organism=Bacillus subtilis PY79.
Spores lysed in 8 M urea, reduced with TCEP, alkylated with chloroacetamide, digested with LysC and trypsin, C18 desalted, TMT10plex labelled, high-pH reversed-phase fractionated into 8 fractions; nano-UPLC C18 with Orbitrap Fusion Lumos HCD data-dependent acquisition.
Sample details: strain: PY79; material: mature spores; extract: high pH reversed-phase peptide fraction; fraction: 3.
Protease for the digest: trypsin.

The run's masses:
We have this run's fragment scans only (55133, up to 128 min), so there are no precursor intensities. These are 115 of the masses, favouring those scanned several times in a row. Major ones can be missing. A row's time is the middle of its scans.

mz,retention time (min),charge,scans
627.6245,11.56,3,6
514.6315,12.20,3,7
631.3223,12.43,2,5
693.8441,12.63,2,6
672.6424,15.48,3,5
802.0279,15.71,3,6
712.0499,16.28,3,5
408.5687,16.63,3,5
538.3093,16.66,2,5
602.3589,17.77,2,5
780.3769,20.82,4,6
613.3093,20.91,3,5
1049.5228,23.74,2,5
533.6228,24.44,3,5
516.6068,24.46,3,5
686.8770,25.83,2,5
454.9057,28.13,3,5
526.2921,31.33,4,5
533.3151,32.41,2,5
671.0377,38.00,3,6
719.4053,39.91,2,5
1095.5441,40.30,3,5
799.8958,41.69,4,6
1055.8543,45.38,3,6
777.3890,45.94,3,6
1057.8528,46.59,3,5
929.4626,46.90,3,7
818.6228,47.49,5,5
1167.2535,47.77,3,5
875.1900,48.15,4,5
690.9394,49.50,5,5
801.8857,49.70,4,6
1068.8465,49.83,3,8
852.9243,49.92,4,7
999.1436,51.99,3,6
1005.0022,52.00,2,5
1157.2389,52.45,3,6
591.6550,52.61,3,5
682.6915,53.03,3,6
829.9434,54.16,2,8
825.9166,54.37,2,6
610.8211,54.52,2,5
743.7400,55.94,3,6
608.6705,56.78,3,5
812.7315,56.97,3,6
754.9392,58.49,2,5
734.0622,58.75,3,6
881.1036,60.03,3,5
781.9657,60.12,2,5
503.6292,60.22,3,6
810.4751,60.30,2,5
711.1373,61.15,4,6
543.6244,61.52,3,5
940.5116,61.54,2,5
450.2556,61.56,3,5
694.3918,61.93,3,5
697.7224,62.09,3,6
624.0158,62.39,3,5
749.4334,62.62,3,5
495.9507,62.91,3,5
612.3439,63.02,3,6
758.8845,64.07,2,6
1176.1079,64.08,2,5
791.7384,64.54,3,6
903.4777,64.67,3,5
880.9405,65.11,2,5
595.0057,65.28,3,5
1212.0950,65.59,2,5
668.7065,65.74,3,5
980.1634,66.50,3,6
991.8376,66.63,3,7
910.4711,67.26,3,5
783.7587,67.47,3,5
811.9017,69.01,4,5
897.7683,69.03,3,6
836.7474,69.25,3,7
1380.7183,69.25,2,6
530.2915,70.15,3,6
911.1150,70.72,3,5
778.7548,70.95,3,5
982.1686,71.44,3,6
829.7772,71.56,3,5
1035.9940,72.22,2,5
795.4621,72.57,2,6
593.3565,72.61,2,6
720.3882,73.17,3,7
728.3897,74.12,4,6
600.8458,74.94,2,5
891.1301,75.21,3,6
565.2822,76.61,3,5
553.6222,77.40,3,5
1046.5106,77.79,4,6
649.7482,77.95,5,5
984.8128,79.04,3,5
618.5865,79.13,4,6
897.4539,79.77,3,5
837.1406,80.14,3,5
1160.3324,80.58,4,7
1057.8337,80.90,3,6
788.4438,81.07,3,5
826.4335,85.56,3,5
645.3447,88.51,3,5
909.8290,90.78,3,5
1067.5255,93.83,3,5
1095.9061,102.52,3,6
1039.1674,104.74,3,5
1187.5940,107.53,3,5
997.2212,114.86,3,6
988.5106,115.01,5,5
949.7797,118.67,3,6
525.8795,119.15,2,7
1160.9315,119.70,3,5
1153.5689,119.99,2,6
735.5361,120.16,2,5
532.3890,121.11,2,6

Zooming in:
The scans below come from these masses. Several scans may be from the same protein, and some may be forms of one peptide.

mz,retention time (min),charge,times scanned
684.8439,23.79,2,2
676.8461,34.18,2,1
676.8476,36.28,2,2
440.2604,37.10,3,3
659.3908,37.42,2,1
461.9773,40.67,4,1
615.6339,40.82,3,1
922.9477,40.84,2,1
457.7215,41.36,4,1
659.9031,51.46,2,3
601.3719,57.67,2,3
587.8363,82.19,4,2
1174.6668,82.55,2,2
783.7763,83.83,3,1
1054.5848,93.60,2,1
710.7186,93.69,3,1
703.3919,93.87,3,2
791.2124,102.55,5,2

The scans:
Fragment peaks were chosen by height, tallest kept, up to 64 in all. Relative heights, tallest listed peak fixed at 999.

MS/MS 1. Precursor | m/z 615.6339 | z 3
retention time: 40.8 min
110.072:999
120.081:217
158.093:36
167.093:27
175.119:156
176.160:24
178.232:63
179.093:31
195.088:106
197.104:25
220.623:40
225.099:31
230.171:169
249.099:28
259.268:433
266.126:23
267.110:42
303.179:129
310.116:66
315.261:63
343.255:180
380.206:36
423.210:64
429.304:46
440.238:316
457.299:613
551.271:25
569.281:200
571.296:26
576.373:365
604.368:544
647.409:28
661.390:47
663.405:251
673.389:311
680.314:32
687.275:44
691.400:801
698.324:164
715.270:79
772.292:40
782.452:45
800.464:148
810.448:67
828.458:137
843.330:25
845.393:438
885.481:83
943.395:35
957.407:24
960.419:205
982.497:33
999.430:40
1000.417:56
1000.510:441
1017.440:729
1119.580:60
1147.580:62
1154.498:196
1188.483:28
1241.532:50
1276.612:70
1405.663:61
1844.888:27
Putative peptide: [TMT6plex]-LNFSHGDFEEHGAR (confidence 99%)
Interpreted peaks:
110.072: imm H
691.400: b4
1017.440: y9
457.299: b2
604.368: b3
1000.510: b7
845.393: y7
576.373: a3
440.238: y4
673.389: b4-H2O
663.405: a4
120.081: imm F
960.419: y8
569.281: y5
1154.498: y10
343.255: b1
230.171: tag ion
698.324: y6
175.119: y1
800.464: a5
828.458: b5
303.179: y3
195.088: internal HG
885.481: b6
1276.612: b9
810.448: b5-H2O
310.116: internal HGD
423.210: y4-NH3
315.261: a1
1147.580: b8
1405.663: b10
1119.580: a8
1000.417: y9-NH3
1241.532: y11
429.304: a2
267.110: internal EH
999.430: y9-H2O
220.623: y4(2+)
158.093: y1-NH3
943.395: y8-NH3
982.497: b7-H2O
680.314: y6-H2O
225.099: internal SH
249.099: internal EH-H2O
1844.888: p
167.093: internal HG-CO
551.271: y5-H2O
197.104: internal SH-CO
266.126: internal HGA

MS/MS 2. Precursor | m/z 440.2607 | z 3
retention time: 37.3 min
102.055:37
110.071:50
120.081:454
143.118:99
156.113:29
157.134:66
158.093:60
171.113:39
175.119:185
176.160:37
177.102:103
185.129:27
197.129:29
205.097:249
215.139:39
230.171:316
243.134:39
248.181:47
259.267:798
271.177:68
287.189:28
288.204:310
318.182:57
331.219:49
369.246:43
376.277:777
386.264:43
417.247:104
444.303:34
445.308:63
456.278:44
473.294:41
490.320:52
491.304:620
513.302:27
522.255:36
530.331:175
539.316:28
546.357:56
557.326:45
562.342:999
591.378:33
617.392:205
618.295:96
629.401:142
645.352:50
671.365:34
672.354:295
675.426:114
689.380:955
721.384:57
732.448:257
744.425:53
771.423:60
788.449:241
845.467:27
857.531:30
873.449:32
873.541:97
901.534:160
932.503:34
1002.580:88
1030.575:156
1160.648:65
Putative peptide: [TMT6plex]-RSTDVLEIR as its M+1 isotope (confidence 99%)
Interpreted peaks:
689.380: b4
230.171: tag ion
288.204: y2
672.354: b4-NH3
788.449: b5
175.119: y1
530.331: y4
901.534: b6
1030.575: b7
629.401: y5
417.247: y3
873.541: a6
1002.580: a7
271.177: y2-NH3
445.308: a2
771.423: b5-NH3
158.093: y1-NH3
546.357: a3
744.425: y6
557.326: b3-NH3
456.278: b2-NH3
102.055: imm E
671.365: b4-H2O
932.503: y8
845.467: y7
513.302: y4-NH3

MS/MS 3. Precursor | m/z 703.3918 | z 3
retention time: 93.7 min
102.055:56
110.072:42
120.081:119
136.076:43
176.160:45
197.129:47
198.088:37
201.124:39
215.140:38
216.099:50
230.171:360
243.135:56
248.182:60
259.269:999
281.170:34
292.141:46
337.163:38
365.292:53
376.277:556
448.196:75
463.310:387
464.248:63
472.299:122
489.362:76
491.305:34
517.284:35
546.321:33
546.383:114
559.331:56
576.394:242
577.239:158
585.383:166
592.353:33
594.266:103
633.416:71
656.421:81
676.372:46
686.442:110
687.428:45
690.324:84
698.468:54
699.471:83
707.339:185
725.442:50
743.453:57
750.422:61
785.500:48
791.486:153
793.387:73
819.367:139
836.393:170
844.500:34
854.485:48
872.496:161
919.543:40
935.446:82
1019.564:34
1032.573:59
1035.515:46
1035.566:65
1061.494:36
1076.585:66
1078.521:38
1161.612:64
Putative peptide: [TMT6plex]-ELIISMDEVVGTTDK[TMT6plex] (confidence 99%)
Interpreted peaks:
376.277: y1
230.171: tag ion
585.383: b3
472.299: b2
750.422: y5
102.055: imm E
698.468: b4
785.500: b5
676.372: y4-NH3
491.305: y2
592.353: y3

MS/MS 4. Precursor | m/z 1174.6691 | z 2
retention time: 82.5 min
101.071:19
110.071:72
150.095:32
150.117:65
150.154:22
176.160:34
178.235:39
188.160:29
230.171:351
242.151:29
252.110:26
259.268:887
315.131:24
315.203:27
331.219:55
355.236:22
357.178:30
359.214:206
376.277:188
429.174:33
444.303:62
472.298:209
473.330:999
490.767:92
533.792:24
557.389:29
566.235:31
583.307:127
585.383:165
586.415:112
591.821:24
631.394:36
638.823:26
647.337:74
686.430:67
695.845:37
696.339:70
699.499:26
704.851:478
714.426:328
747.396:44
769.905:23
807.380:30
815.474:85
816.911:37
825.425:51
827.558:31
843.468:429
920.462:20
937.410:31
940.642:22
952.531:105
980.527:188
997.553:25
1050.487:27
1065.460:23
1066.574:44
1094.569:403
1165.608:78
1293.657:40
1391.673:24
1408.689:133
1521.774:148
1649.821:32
Putative peptide: [TMT6plex]-ELLEEHNAQDIQIIPK[TMT6plex] (confidence 99%)
Interpreted peaks:
473.330: y2
704.851: b10(2+)
843.468: b5
1094.569: b7
230.171: tag ion
714.426: b4
472.298: b2
359.214: b1
376.277: y1
980.527: b6
585.383: b3
1521.774: b11
1408.689: b10
583.307: b8(2+)
586.415: y3
952.531: a6
815.474: a5
1165.608: b8
647.337: b9(2+)
110.071: imm H
696.339: b10-NH3(2+)
686.430: a4
444.303: a2
331.219: a1
825.425: b12(2+)
1066.574: a7
1293.657: b9
695.845: b10-H2O(2+)
816.911: b12-NH3(2+)
429.174: internal NAQD
827.558: y5
357.178: internal QDI
557.389: a3
242.151: internal IQ
252.110: internal HN
699.499: y4
638.823: b9-NH3(2+)
315.131: internal AQD
1391.673: b10-NH3
355.236: internal IQI
940.642: y6
101.071: imm Q

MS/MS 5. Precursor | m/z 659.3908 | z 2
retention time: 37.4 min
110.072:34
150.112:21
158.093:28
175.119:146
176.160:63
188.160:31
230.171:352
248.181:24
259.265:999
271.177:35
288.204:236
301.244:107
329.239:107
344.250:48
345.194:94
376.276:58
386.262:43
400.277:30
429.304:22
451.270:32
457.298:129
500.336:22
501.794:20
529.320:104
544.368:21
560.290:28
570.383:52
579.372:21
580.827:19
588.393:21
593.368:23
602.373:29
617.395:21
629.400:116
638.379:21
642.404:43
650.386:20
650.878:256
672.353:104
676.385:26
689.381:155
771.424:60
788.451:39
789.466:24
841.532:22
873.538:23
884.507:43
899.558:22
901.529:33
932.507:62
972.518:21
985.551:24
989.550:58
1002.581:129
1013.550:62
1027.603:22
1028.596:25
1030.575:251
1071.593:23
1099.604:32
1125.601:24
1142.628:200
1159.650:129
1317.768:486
Putative peptide: [TMT6plex]-RSTDVLEIR (confidence 99%)
Interpreted peaks:
1317.768: p
230.171: tag ion
650.878: p-NH3(2+)
1030.575: b7
288.204: y2
689.381: b4
175.119: y1
1002.581: a7
629.400: y5
672.353: b4-NH3
345.194: b4(2+)
1013.550: b7-NH3
932.507: y8
771.424: b5-NH3
884.507: b6-NH3
788.451: b5
271.177: y2-NH3
901.529: b6
451.270: b6(2+)
158.093: y1-NH3
873.538: a6
650.386: p-H2O(2+)

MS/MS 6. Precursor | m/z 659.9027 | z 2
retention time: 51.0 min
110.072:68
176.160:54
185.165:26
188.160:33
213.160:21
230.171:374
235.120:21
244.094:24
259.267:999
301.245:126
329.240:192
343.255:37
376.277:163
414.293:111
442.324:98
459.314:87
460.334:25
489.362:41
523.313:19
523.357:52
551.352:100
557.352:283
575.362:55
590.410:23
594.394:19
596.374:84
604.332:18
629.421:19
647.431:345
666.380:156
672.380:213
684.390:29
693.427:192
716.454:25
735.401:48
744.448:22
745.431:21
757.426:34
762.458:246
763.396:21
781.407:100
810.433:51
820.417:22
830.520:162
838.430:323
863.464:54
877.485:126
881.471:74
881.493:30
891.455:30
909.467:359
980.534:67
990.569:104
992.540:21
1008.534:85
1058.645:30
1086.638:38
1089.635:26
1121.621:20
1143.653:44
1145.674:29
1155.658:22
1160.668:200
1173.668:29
Putative peptide: [TMT6plex]-VLN[Deamidated]N[Deamidated]GTLK[TMT6plex] (confidence 99%)
Interpreted peaks:
230.171: tag ion
647.431: y4
557.352: b3
762.458: y5
672.380: b4
329.240: b1
376.277: y1
877.485: y6
301.245: a1
990.569: y7
442.324: b2
489.362: y2
590.410: y3
744.448: y5-H2O
745.431: y5-NH3
629.421: y4-H2O

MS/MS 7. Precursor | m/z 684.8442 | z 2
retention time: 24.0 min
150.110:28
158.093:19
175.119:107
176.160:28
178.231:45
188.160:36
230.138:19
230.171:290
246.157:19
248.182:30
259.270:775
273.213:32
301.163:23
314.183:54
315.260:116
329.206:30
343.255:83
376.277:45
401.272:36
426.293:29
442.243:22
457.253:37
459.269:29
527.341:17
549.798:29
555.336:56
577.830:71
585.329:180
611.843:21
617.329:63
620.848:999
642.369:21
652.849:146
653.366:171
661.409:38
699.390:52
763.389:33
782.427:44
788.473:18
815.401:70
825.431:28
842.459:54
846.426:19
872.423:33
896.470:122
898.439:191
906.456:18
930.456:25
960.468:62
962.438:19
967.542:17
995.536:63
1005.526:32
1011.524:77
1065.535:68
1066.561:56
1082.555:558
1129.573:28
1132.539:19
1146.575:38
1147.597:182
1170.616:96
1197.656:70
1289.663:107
Putative peptide: [TMT6plex]-LM[Oxidation]ESGM[Oxidation]NVAR (confidence 90%)
Interpreted peaks:
230.171: tag ion
652.849: p-CH4SO(2+)
315.260: a1
175.119: y1
343.255: b1
815.401: y8-CH4SO
960.468: b7-CH4SO
555.336: b3-CH4SO
699.390: b5-CH4SO
763.389: b5
459.269: y4
426.293: b2-CH4SO
442.243: y4-NH3
642.369: b4-CH4SO
962.438: y9-CH4SO
846.426: b6-CH4SO
246.157: y2
158.093: y1-NH3

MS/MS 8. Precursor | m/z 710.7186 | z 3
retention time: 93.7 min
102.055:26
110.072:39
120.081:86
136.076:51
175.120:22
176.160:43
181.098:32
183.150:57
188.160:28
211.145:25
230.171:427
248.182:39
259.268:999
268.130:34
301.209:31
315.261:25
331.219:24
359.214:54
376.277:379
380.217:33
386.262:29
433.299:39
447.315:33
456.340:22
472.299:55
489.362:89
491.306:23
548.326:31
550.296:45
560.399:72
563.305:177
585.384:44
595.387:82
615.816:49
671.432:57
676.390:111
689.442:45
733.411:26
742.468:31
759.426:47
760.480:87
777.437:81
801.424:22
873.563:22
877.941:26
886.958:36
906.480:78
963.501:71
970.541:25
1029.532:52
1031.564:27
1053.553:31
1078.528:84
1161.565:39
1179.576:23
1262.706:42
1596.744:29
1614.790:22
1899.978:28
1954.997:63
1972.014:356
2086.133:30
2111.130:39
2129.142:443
Putative peptide: [TMT6plex]-ELIISMDEVVGTTDK[TMT6plex] with a sodium ion in place of a proton (+21.982 Da) (unlocalised) (confidence 35%)
Interpreted peaks:
230.171: tag ion
376.277: y1
472.299: b2
359.214: b1
550.296: y8(2+)
585.384: b3
1031.564: b7
102.055: imm E
331.219: a1
491.306: y2

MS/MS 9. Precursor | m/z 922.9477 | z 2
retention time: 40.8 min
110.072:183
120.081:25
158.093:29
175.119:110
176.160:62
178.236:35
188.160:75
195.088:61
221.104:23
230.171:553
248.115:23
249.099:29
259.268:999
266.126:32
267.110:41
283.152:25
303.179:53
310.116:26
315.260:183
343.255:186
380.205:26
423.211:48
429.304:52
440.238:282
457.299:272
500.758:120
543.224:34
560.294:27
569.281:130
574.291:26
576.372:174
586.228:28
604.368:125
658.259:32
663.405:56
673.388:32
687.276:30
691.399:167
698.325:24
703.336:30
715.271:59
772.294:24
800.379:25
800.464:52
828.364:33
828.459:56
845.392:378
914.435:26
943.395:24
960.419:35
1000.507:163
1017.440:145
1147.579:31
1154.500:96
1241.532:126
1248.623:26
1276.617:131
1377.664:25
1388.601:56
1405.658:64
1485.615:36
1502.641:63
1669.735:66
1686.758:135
Same neutral mass as scan 1, in a different charge state and at about the same time. Shared peaks include scan 1's y4, y5, y6, y7, y8, y9, y10 and y11.
Putative peptide: [TMT6plex]-LNFSHGDFEEHGAR (confidence 99%)
Interpreted peaks:
230.171: tag ion
845.392: y7
440.238: y4
457.299: b2
343.255: b1
315.260: a1
110.072: imm H
576.372: a3
691.399: b4
1000.507: b7
1017.440: y9
1276.617: b9
569.281: y5
1241.532: y11
604.368: b3
500.758: b7(2+)
175.119: y1
1154.500: y10
1405.658: b10
1502.641: y13
195.088: internal HG
828.459: b5
663.405: a4
1388.601: y12
303.179: y3
429.304: a2
800.464: a5
423.211: y4-NH3
267.110: internal EH
1485.615: y13-NH3
960.419: y8
543.224: internal FEEH
828.364: y7-NH3
266.126: internal HGA
673.388: b4-H2O
1147.579: b8
703.336: b10(2+)
249.099: internal EH-H2O
158.093: y1-NH3
1248.623: a9
310.116: internal HGD
914.435: p-NH3(2+)
574.291: b8(2+)
800.379: b12(2+)
120.081: imm F
1377.664: a10
698.325: y6
943.395: y8-NH3

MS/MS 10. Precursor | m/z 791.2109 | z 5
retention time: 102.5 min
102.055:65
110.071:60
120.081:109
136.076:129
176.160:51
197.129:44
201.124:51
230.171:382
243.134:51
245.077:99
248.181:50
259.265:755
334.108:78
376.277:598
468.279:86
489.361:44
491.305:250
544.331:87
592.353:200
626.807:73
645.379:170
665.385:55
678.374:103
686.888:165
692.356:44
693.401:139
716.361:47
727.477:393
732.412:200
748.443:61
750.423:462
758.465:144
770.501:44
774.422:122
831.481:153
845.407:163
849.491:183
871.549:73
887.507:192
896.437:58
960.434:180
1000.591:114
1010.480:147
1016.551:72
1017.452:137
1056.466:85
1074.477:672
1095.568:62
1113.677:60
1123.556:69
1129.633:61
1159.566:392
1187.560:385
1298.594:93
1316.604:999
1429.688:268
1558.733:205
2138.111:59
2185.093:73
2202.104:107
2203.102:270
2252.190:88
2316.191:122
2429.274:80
Relative to scan 3, the neutral mass is about 1843.86 Da heavier. Shared peaks include scan 3's y1, y2, y3 and y5. Shifted by that mass: scan 3's b2 to 2316.191 (b17 here), b3 to 2429.274 (b18 here).
Putative peptide: [TMT6plex]-THTM[Oxidation]EN[Deamidated]GGIELETGK[TMT6plex]ELIISMDEVVGTTDK[TMT6plex] (confidence 99%)
Interpreted peaks:
1316.604: b10
1074.477: b8
376.277: y1
750.423: y5
1159.566: a9
1187.560: b9
230.171: tag ion
2203.102: b16
1429.688: b11
491.305: y2
1558.733: b12
592.353: y3
732.412: y5-H2O
849.491: y6
960.434: b6
645.379: internal ETGK[TMT6plex]
845.407: b5
831.481: y6-H2O
1010.480: b8-CH4SO
693.401: y4
1017.452: b7
2316.191: b17
245.077: internal EN[Deamidated]
1298.594: b10-H2O
2252.190: b17-CH4SO
544.331: internal GK[TMT6plex]E
468.279: b2
1056.466: b8-H2O
2429.274: b18
334.108: internal SMD
2185.093: b16-H2O
1123.556: b9-CH4SO
102.055: imm E
110.071: imm H
896.437: b6-CH4SO
243.134: internal IE
201.124: internal IS
716.361: b4

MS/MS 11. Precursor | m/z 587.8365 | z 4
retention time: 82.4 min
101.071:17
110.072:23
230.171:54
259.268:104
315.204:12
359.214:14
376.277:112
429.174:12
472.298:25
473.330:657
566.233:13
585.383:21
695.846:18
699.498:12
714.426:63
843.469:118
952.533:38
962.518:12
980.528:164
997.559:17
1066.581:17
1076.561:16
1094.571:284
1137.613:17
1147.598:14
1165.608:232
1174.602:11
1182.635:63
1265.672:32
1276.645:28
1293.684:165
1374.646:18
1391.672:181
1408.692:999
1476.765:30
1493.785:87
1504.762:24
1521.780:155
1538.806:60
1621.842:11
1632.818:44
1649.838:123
Same neutral mass as scan 4, in a different charge state and at about the same time. Recurring here: scan 4's b6, b7, b8, b10, b11, y1, y2 and y4.
Putative peptide: [TMT6plex]-ELLEEHNAQDIQIIPK[TMT6plex] (confidence 99%)
Interpreted peaks:
1408.692: b10
473.330: y2
1094.571: b7
1165.608: b8
1391.672: b10-NH3
980.528: b6
1521.780: b11
1649.838: b12
843.469: b5
376.277: y1
1493.785: a11
714.426: b4
230.171: tag ion
1632.818: b12-NH3
952.533: a6
1276.645: b9-NH3
472.298: b2
1504.762: b11-NH3
110.072: imm H
585.383: b3
695.846: b10-H2O(2+)
1066.581: a7
101.071: imm Q
1137.613: a8
1076.561: b7-H2O
359.214: b1
1147.598: b8-H2O
962.518: b6-H2O
699.498: y4
429.174: internal NAQD
1621.842: a12

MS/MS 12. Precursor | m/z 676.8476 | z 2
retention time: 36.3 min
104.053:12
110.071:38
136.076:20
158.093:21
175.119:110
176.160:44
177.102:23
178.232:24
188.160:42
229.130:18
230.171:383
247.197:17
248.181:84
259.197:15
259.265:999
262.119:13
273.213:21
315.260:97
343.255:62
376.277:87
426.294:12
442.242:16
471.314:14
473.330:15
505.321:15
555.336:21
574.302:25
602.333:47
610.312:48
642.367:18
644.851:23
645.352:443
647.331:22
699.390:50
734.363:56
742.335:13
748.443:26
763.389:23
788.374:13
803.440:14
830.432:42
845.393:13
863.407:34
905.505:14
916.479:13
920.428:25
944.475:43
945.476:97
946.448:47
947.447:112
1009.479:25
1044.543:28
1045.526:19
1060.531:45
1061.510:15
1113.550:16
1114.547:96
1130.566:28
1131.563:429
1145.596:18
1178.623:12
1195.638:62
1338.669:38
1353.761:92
Relative to scan 7, the neutral mass is about 15.99 Da lighter. Recurring here: scan 7's b1, b5 and y1.
Putative peptide: [TMT6plex]-LM[Oxidation]ESGMNVAR (confidence 90%)
Interpreted peaks:
230.171: tag ion
175.119: y1
315.260: a1
343.255: b1
734.363: y7
699.390: b5-CH4SO
946.448: y9-CH4SO
944.475: b7-CH4SO
830.432: b6-CH4SO
863.407: y8
644.851: p-CH4SO(2+)
763.389: b5
647.331: y6
555.336: b3-CH4SO
158.093: y1-NH3
642.367: b4-CH4SO
229.130: y2-NH3
442.242: y4-NH3
845.393: y8-H2O
104.053: imm M
426.294: b2-CH4SO

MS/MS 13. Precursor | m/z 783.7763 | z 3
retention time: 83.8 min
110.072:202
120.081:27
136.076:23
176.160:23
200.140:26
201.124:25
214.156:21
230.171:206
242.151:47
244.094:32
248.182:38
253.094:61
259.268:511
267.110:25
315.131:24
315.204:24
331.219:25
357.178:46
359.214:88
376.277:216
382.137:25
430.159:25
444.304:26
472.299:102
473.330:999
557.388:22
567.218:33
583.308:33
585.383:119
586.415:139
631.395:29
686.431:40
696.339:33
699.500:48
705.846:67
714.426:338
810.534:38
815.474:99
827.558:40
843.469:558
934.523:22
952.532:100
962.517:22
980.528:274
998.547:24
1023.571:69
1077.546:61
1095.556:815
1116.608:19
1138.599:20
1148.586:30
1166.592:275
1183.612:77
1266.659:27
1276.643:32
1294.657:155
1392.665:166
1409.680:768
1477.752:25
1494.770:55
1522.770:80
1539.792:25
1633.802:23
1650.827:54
Relative to scan 4, this peptide measures about 0.98 Da heavier. Shared peaks include that scan's b4, b5, b6, y1, y2, y3, y4 and y5. Moved by the same mass: scan 4's b7 to 1095.556, b8 to 1166.592, b9 to 1294.657, b10 to 1409.680, b11 to 1522.770.
Putative peptide: [TMT6plex]-ELLEEHN[Deamidated]AQDIQIIPK[TMT6plex] (confidence 98%)
Interpreted peaks:
473.330: y2
1095.556: b7
1409.680: b10
843.469: b5
714.426: b4
1166.592: b8
980.528: b6
376.277: y1
230.171: tag ion
110.072: imm H
1392.665: b10-NH3
1294.657: b9
586.415: y3
585.383: b3
472.299: b2
952.532: a6
815.474: a5
359.214: b1
1522.770: b11
1077.546: b7-H2O
253.094: internal HN[Deamidated]
1494.770: a11
1650.827: b12
699.500: y4
242.151: internal IQ
357.178: internal QDI
686.431: a4
827.558: y5
810.534: y5-NH3
696.339: b10-H2O(2+)
1276.643: b9-H2O
244.094: internal QD
1148.586: b8-H2O
1266.659: a9
444.304: a2
382.137: internal EHN[Deamidated]
267.110: internal EH
331.219: a1
430.159: internal N[Deamidated]AQD
315.131: internal N[Deamidated]AQ
1633.802: b12-NH3
962.517: b6-H2O
557.388: a3
214.156: internal IQ-CO
1138.599: a8

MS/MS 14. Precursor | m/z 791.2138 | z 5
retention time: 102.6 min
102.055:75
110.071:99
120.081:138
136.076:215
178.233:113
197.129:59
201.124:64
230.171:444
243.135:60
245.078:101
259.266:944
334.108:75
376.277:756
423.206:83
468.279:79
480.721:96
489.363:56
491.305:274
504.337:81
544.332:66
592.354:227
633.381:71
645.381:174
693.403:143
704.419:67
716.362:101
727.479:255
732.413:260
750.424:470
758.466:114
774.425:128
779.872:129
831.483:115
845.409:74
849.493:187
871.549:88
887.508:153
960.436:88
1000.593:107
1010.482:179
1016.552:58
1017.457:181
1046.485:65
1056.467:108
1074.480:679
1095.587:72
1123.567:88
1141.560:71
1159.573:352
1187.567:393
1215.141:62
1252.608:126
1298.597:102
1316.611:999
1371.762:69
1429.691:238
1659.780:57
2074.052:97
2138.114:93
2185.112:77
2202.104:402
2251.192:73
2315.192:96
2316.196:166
Same precursor as scan 10 and at about the same time. Recurring here: scan 10's b11, b17, y1, y2, y3, y4, y5 and y6.
Putative peptide: [TMT6plex]-THTM[Oxidation]EN[Deamidated]GGIELETGK[TMT6plex]ELIISMDEVVGTTDK[TMT6plex] (confidence 99%)
Interpreted peaks:
1316.611: b10
376.277: y1
1074.480: b8
750.424: y5
230.171: tag ion
1187.567: b9
1159.573: a9
491.305: y2
732.413: y5-H2O
1429.691: b11
592.354: y3
849.493: y6
1017.457: b7
1010.482: b8-CH4SO
645.381: internal ETGK[TMT6plex]
2316.196: b17
693.403: y4
779.872: b12(2+)
1252.608: b10-CH4SO
831.483: y6-H2O
1056.467: b8-H2O
1298.597: b10-H2O
245.078: internal EN[Deamidated]
716.362: b4
110.071: imm H
2074.052: b15
480.721: b6(2+)
960.436: b6
1123.567: b9-CH4SO
423.206: b5(2+)
468.279: b2
2185.112: b16-H2O
102.055: imm E
334.108: internal SMD
845.409: b5
544.332: internal GK[TMT6plex]E
1046.485: a8
201.124: internal IS
1215.141: b18(2+)
243.135: internal IE
1659.780: b13

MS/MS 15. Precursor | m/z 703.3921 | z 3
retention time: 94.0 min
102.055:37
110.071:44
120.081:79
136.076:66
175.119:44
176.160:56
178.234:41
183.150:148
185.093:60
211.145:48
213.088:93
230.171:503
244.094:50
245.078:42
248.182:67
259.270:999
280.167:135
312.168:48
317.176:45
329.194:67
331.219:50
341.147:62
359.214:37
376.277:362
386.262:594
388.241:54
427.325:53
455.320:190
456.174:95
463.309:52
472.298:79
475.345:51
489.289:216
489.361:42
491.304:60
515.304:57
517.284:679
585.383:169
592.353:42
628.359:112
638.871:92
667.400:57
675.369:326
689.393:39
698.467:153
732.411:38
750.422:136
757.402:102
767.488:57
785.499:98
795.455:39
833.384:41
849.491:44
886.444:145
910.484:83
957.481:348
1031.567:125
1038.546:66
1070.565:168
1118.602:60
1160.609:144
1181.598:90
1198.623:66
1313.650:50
The same precursor as scan 3 and at about the same time. The peaks in common include that scan's b2, b3, b4, b5, y1, y2, y3 and y5.
Putative peptide: [TMT6plex]-ELIISMDEVVGTTDK[TMT6plex] (confidence 99%)
Interpreted peaks:
230.171: tag ion
376.277: y1
585.383: b3
698.467: b4
1160.609: b8
750.422: y5
1031.567: b7
785.499: b5
472.298: b2
491.304: y2
767.488: b5-H2O
331.219: a1
849.491: y6
592.353: y3
732.411: y5-H2O
102.055: imm E
359.214: b1

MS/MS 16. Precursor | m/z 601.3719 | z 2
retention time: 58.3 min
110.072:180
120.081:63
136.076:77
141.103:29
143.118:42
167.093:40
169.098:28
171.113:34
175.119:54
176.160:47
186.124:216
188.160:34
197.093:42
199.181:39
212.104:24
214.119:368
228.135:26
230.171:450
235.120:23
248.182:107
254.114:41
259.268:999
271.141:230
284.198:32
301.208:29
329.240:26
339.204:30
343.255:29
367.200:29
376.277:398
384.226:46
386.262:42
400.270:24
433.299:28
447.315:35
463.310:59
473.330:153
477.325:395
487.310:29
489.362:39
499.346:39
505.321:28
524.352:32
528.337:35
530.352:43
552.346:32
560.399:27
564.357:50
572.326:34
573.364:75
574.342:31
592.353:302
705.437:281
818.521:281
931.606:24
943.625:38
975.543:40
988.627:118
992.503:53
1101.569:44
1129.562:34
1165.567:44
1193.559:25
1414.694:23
Putative peptide: NVGILLDTK[TMT6plex] (confidence 99%)
Interpreted peaks:
230.171: tag ion
376.277: y1
477.325: y2
214.119: b2
592.353: y3
705.437: y4
818.521: y5
271.141: b3
186.124: a2
988.627: y7
384.226: b4
143.118: internal GI-CO
197.093: b2-NH3
254.114: b3-NH3
171.113: internal GI
284.198: internal GIL
574.342: y3-H2O
367.200: b4-NH3
931.606: y6

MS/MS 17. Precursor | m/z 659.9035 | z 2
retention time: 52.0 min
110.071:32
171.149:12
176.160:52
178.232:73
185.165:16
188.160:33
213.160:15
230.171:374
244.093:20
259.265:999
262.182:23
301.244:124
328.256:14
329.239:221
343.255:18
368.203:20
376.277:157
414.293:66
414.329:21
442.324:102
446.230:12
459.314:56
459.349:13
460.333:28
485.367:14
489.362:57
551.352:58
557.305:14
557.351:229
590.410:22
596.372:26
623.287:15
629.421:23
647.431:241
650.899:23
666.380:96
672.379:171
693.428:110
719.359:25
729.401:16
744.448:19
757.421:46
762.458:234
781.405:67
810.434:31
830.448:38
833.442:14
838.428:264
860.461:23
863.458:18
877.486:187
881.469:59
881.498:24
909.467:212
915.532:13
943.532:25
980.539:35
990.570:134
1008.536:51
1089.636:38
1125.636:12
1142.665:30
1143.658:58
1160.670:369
The same precursor as scan 6. Recurring here: that scan's b4, y1, y2, y3, y4, y5, y6 and y7.
Putative peptide: [TMT6plex]-VLN[Deamidated]N[Deamidated]GTLK[TMT6plex] (confidence 99%)
Interpreted peaks:
230.171: tag ion
647.431: y4
762.458: y5
557.351: b3
329.239: b1
877.486: y6
672.379: b4
376.277: y1
990.570: y7
301.244: a1
442.324: b2
489.362: y2
830.448: b6
943.532: b7
650.899: p-H2O(2+)
860.461: y6-NH3
629.421: y4-H2O
590.410: y3
414.329: a2
744.448: y5-H2O
729.401: b5
915.532: a7

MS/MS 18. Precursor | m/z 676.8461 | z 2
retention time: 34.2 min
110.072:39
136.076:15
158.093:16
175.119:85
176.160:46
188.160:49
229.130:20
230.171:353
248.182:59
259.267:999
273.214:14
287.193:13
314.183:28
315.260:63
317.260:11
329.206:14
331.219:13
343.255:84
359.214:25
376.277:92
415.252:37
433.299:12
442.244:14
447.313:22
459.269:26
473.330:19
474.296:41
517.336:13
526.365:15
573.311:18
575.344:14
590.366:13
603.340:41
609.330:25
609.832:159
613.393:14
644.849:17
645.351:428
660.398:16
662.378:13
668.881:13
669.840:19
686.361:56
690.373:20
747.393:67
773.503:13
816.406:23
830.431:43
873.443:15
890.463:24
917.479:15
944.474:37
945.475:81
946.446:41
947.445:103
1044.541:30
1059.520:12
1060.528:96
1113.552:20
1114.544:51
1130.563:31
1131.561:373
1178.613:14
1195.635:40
Against scan 7, this peptide measures about 16.00 Da lighter. Shared peaks include that scan's b1, y1 and y4. Shifted by that mass: that scan's b5 to 747.393.
Putative peptide: [TMT6plex]-LMESGM[Oxidation]NVAR (confidence 90%)
Interpreted peaks:
230.171: tag ion
175.119: y1
343.255: b1
747.393: b5
315.260: a1
686.361: y7-CH4SO
830.431: b6-CH4SO
946.446: y9-CH4SO
603.340: b3
474.296: b2
944.474: b7-CH4SO
459.269: y4
690.373: b4
229.130: y2-NH3
644.849: p-CH4SO(2+)
158.093: y1-NH3
575.344: a3
442.244: y4-NH3
662.378: a4

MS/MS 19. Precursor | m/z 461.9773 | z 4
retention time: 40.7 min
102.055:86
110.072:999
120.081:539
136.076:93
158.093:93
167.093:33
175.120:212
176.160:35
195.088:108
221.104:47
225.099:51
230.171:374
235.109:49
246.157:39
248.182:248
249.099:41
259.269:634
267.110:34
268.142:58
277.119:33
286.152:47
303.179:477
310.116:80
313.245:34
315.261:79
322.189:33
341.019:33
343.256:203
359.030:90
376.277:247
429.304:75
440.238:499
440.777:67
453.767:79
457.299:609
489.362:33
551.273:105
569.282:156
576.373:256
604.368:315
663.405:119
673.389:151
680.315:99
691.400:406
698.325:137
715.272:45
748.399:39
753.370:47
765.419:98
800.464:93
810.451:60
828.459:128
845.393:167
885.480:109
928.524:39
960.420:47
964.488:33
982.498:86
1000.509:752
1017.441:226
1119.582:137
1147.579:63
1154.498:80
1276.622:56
Same neutral mass as scan 1, in a different charge state and at about the same time. Recurring here: scan 1's y3, y4, y5, y6, y7, y8, y9 and y10.
Putative peptide: [TMT6plex]-LNFSHGDFEEHGAR (confidence 99%)
Interpreted peaks:
110.072: imm H
1000.509: b7
457.299: b2
120.081: imm F
440.238: y4
303.179: y3
691.400: b4
230.171: tag ion
604.368: b3
576.373: a3
1017.441: y9
175.120: y1
343.256: b1
845.393: y7
569.282: y5
673.389: b4-H2O
1119.582: a8
698.325: y6
828.459: b5
663.405: a4
885.480: b6
195.088: internal HG
551.273: y5-H2O
680.315: y6-H2O
800.464: a5
158.093: y1-NH3
982.498: b7-H2O
102.055: imm E
310.116: internal HGD
1154.498: y10
315.261: a1
429.304: a2
1147.579: b8
810.451: b5-H2O
1276.622: b9
225.099: internal SH
235.109: internal FS
960.420: y8
286.152: y3-NH3
249.099: internal EH-H2O
246.157: y2
267.110: internal EH
167.093: internal HG-CO
277.119: internal FE

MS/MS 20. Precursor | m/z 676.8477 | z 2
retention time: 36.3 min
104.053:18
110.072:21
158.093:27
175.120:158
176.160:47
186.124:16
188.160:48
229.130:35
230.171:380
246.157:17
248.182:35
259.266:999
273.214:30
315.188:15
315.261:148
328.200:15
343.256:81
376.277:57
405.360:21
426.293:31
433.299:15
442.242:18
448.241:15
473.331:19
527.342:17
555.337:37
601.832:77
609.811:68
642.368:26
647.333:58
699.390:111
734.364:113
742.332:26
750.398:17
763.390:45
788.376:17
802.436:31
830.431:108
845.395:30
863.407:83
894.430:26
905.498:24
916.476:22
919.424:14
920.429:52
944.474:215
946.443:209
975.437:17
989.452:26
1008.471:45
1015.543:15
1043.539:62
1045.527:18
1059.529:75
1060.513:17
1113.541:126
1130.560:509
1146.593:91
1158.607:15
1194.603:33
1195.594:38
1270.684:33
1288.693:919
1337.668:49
The same precursor as scan 12 and at about the same time. The peaks in common include that scan's b1, b5, y1, y6, y7 and y8.
Putative peptide: [TMT6plex]-LM[Oxidation]ESGMNVAR (confidence 99%)
Interpreted peaks:
230.171: tag ion
944.474: b7-CH4SO
946.443: y9-CH4SO
175.120: y1
315.261: a1
734.364: y7
699.390: b5-CH4SO
830.431: b6-CH4SO
863.407: y8
343.256: b1
1043.539: b8-CH4SO
647.333: y6
763.390: b5
1008.471: b7
555.337: b3-CH4SO
229.130: y2-NH3
426.293: b2-CH4SO
845.395: y8-H2O
158.093: y1-NH3
642.368: b4-CH4SO
894.430: b6
442.242: y4-NH3
104.053: imm M
246.157: y2
328.200: y3-NH3

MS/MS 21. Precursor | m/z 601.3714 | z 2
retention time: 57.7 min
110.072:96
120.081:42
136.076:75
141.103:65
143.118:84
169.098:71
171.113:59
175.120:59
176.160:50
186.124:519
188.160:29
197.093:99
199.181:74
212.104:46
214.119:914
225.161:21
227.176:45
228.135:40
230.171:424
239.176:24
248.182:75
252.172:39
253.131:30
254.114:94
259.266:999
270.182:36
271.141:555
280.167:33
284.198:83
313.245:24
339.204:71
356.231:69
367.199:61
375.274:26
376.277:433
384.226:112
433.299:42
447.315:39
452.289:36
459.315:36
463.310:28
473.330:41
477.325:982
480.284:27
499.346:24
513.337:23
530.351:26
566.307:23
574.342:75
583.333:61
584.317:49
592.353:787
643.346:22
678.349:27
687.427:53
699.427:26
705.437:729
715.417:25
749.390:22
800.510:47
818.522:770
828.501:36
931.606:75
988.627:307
Same precursor as scan 16. Shared peaks include that scan's b4, y1, y2, y3, y4, y5, y6 and y7.
Putative peptide: NVGILLDTK[TMT6plex] (confidence 99%)
Interpreted peaks:
477.325: y2
214.119: b2
592.353: y3
818.522: y5
705.437: y4
271.141: b3
186.124: a2
376.277: y1
230.171: tag ion
988.627: y7
384.226: b4
197.093: b2-NH3
254.114: b3-NH3
143.118: internal GI-CO
284.198: internal GIL
574.342: y3-H2O
931.606: y6
199.181: internal IL-CO
356.231: a4
367.199: b4-NH3
171.113: internal GI
687.427: y4-H2O
800.510: y5-H2O
227.176: internal IL
270.182: internal VGI
459.315: y2-H2O
253.131: b3-H2O
480.284: b5-NH3

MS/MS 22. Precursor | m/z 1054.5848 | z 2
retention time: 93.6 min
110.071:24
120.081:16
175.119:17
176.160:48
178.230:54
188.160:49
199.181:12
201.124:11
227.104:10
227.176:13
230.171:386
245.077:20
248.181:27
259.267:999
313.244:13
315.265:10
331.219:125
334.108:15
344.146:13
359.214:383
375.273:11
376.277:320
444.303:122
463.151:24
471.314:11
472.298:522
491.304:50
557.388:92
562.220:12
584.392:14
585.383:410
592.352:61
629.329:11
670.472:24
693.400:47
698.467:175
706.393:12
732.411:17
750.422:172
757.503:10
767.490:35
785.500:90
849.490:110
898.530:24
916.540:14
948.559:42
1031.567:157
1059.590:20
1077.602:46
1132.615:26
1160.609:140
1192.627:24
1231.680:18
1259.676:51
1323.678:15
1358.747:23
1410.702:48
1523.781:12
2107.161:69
Same neutral mass as scan 15, in a different charge state and at about the same time. The peaks in common include scan 15's b5, b7, b8, y1, y2, y3, y5 and y6.
Putative peptide: [TMT6plex]-ELIISMDEVVGTTDK[TMT6plex] (confidence 99%)
Interpreted peaks:
472.298: b2
585.383: b3
230.171: tag ion
359.214: b1
376.277: y1
698.467: b4
750.422: y5
1031.567: b7
1160.609: b8
331.219: a1
444.303: a2
849.490: y6
557.388: a3
785.500: b5
592.352: y3
1259.676: b9
491.304: y2
1410.702: y11
693.400: y4
1077.602: y8
948.559: y7
767.490: b5-H2O
1132.615: a8
898.530: b6-H2O
670.472: a4
463.151: internal SMDE
1192.627: y9
1358.747: b10
1059.590: y8-H2O
245.077: internal DE
1231.680: a9
732.411: y5-H2O
1323.678: y10
334.108: internal SMD
916.540: b6
227.176: internal LI
344.146: internal DEV
1523.781: y12
199.181: internal LI-CO
201.124: internal IS
757.503: a5

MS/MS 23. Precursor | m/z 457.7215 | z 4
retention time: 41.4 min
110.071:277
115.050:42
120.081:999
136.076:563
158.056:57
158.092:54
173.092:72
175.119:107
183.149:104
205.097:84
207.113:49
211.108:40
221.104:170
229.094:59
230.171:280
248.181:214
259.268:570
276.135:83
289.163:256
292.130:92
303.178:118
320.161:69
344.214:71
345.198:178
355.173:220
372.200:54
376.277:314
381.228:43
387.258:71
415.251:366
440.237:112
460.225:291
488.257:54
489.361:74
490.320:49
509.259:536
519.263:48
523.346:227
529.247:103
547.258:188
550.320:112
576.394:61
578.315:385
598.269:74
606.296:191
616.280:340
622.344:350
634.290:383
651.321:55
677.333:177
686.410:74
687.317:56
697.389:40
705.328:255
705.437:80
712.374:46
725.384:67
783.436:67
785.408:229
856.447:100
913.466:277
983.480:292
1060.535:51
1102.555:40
Putative peptide: unassigned

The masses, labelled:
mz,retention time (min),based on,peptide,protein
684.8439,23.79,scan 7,[TMT6plex]-LM[Oxidation]ESGM[Oxidation]NVAR,pyk
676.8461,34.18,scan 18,[TMT6plex]-LMESGM[Oxidation]NVAR,pyk
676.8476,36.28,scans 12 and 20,[TMT6plex]-LM[Oxidation]ESGMNVAR,pyk
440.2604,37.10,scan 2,[TMT6plex]-RSTDVLEIR as its M+1 isotope,pyk
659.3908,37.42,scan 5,[TMT6plex]-RSTDVLEIR,pyk
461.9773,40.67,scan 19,[TMT6plex]-LNFSHGDFEEHGAR,pyk
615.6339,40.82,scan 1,[TMT6plex]-LNFSHGDFEEHGAR,pyk
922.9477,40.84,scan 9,[TMT6plex]-LNFSHGDFEEHGAR,pyk
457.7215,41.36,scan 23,unknown,-
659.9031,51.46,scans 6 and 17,[TMT6plex]-VLN[Deamidated]N[Deamidated]GTLK[TMT6plex],pyk
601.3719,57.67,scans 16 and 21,NVGILLDTK[TMT6plex],pyk
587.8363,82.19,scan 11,[TMT6plex]-ELLEEHNAQDIQIIPK[TMT6plex],pyk
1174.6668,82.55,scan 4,[TMT6plex]-ELLEEHNAQDIQIIPK[TMT6plex],pyk
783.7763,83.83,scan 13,[TMT6plex]-ELLEEHN[Deamidated]AQDIQIIPK[TMT6plex],pyk
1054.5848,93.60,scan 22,[TMT6plex]-ELIISMDEVVGTTDK[TMT6plex],pyk
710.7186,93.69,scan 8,"[TMT6plex]-ELIISMDEVVGTTDK[TMT6plex], carrying a sodium ion in place of a proton (+21.982 Da) at an undetermined site (only a guess)","pyk, if the peptide is right"
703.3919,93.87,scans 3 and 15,[TMT6plex]-ELIISMDEVVGTTDK[TMT6plex],pyk
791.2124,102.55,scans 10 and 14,[TMT6plex]-THTM[Oxidation]EN[Deamidated]GGIELETGK[TMT6plex]ELIISMDEVVGTTDK[TMT6plex],pyk

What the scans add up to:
- Scans 1, 2, 3, 4, 5, 6, 7, 9, 10, 11, 12, 13, 14, 15, 16, 17, 18, 19, 20, 21 and 22: 8 peptides of Pyruvate kinase (pyk, P80885). These scans cover residues 23-46, 60-68, 74-103, 146-153 and 196-220 of its 585 residues. Scan 8 may belong here too.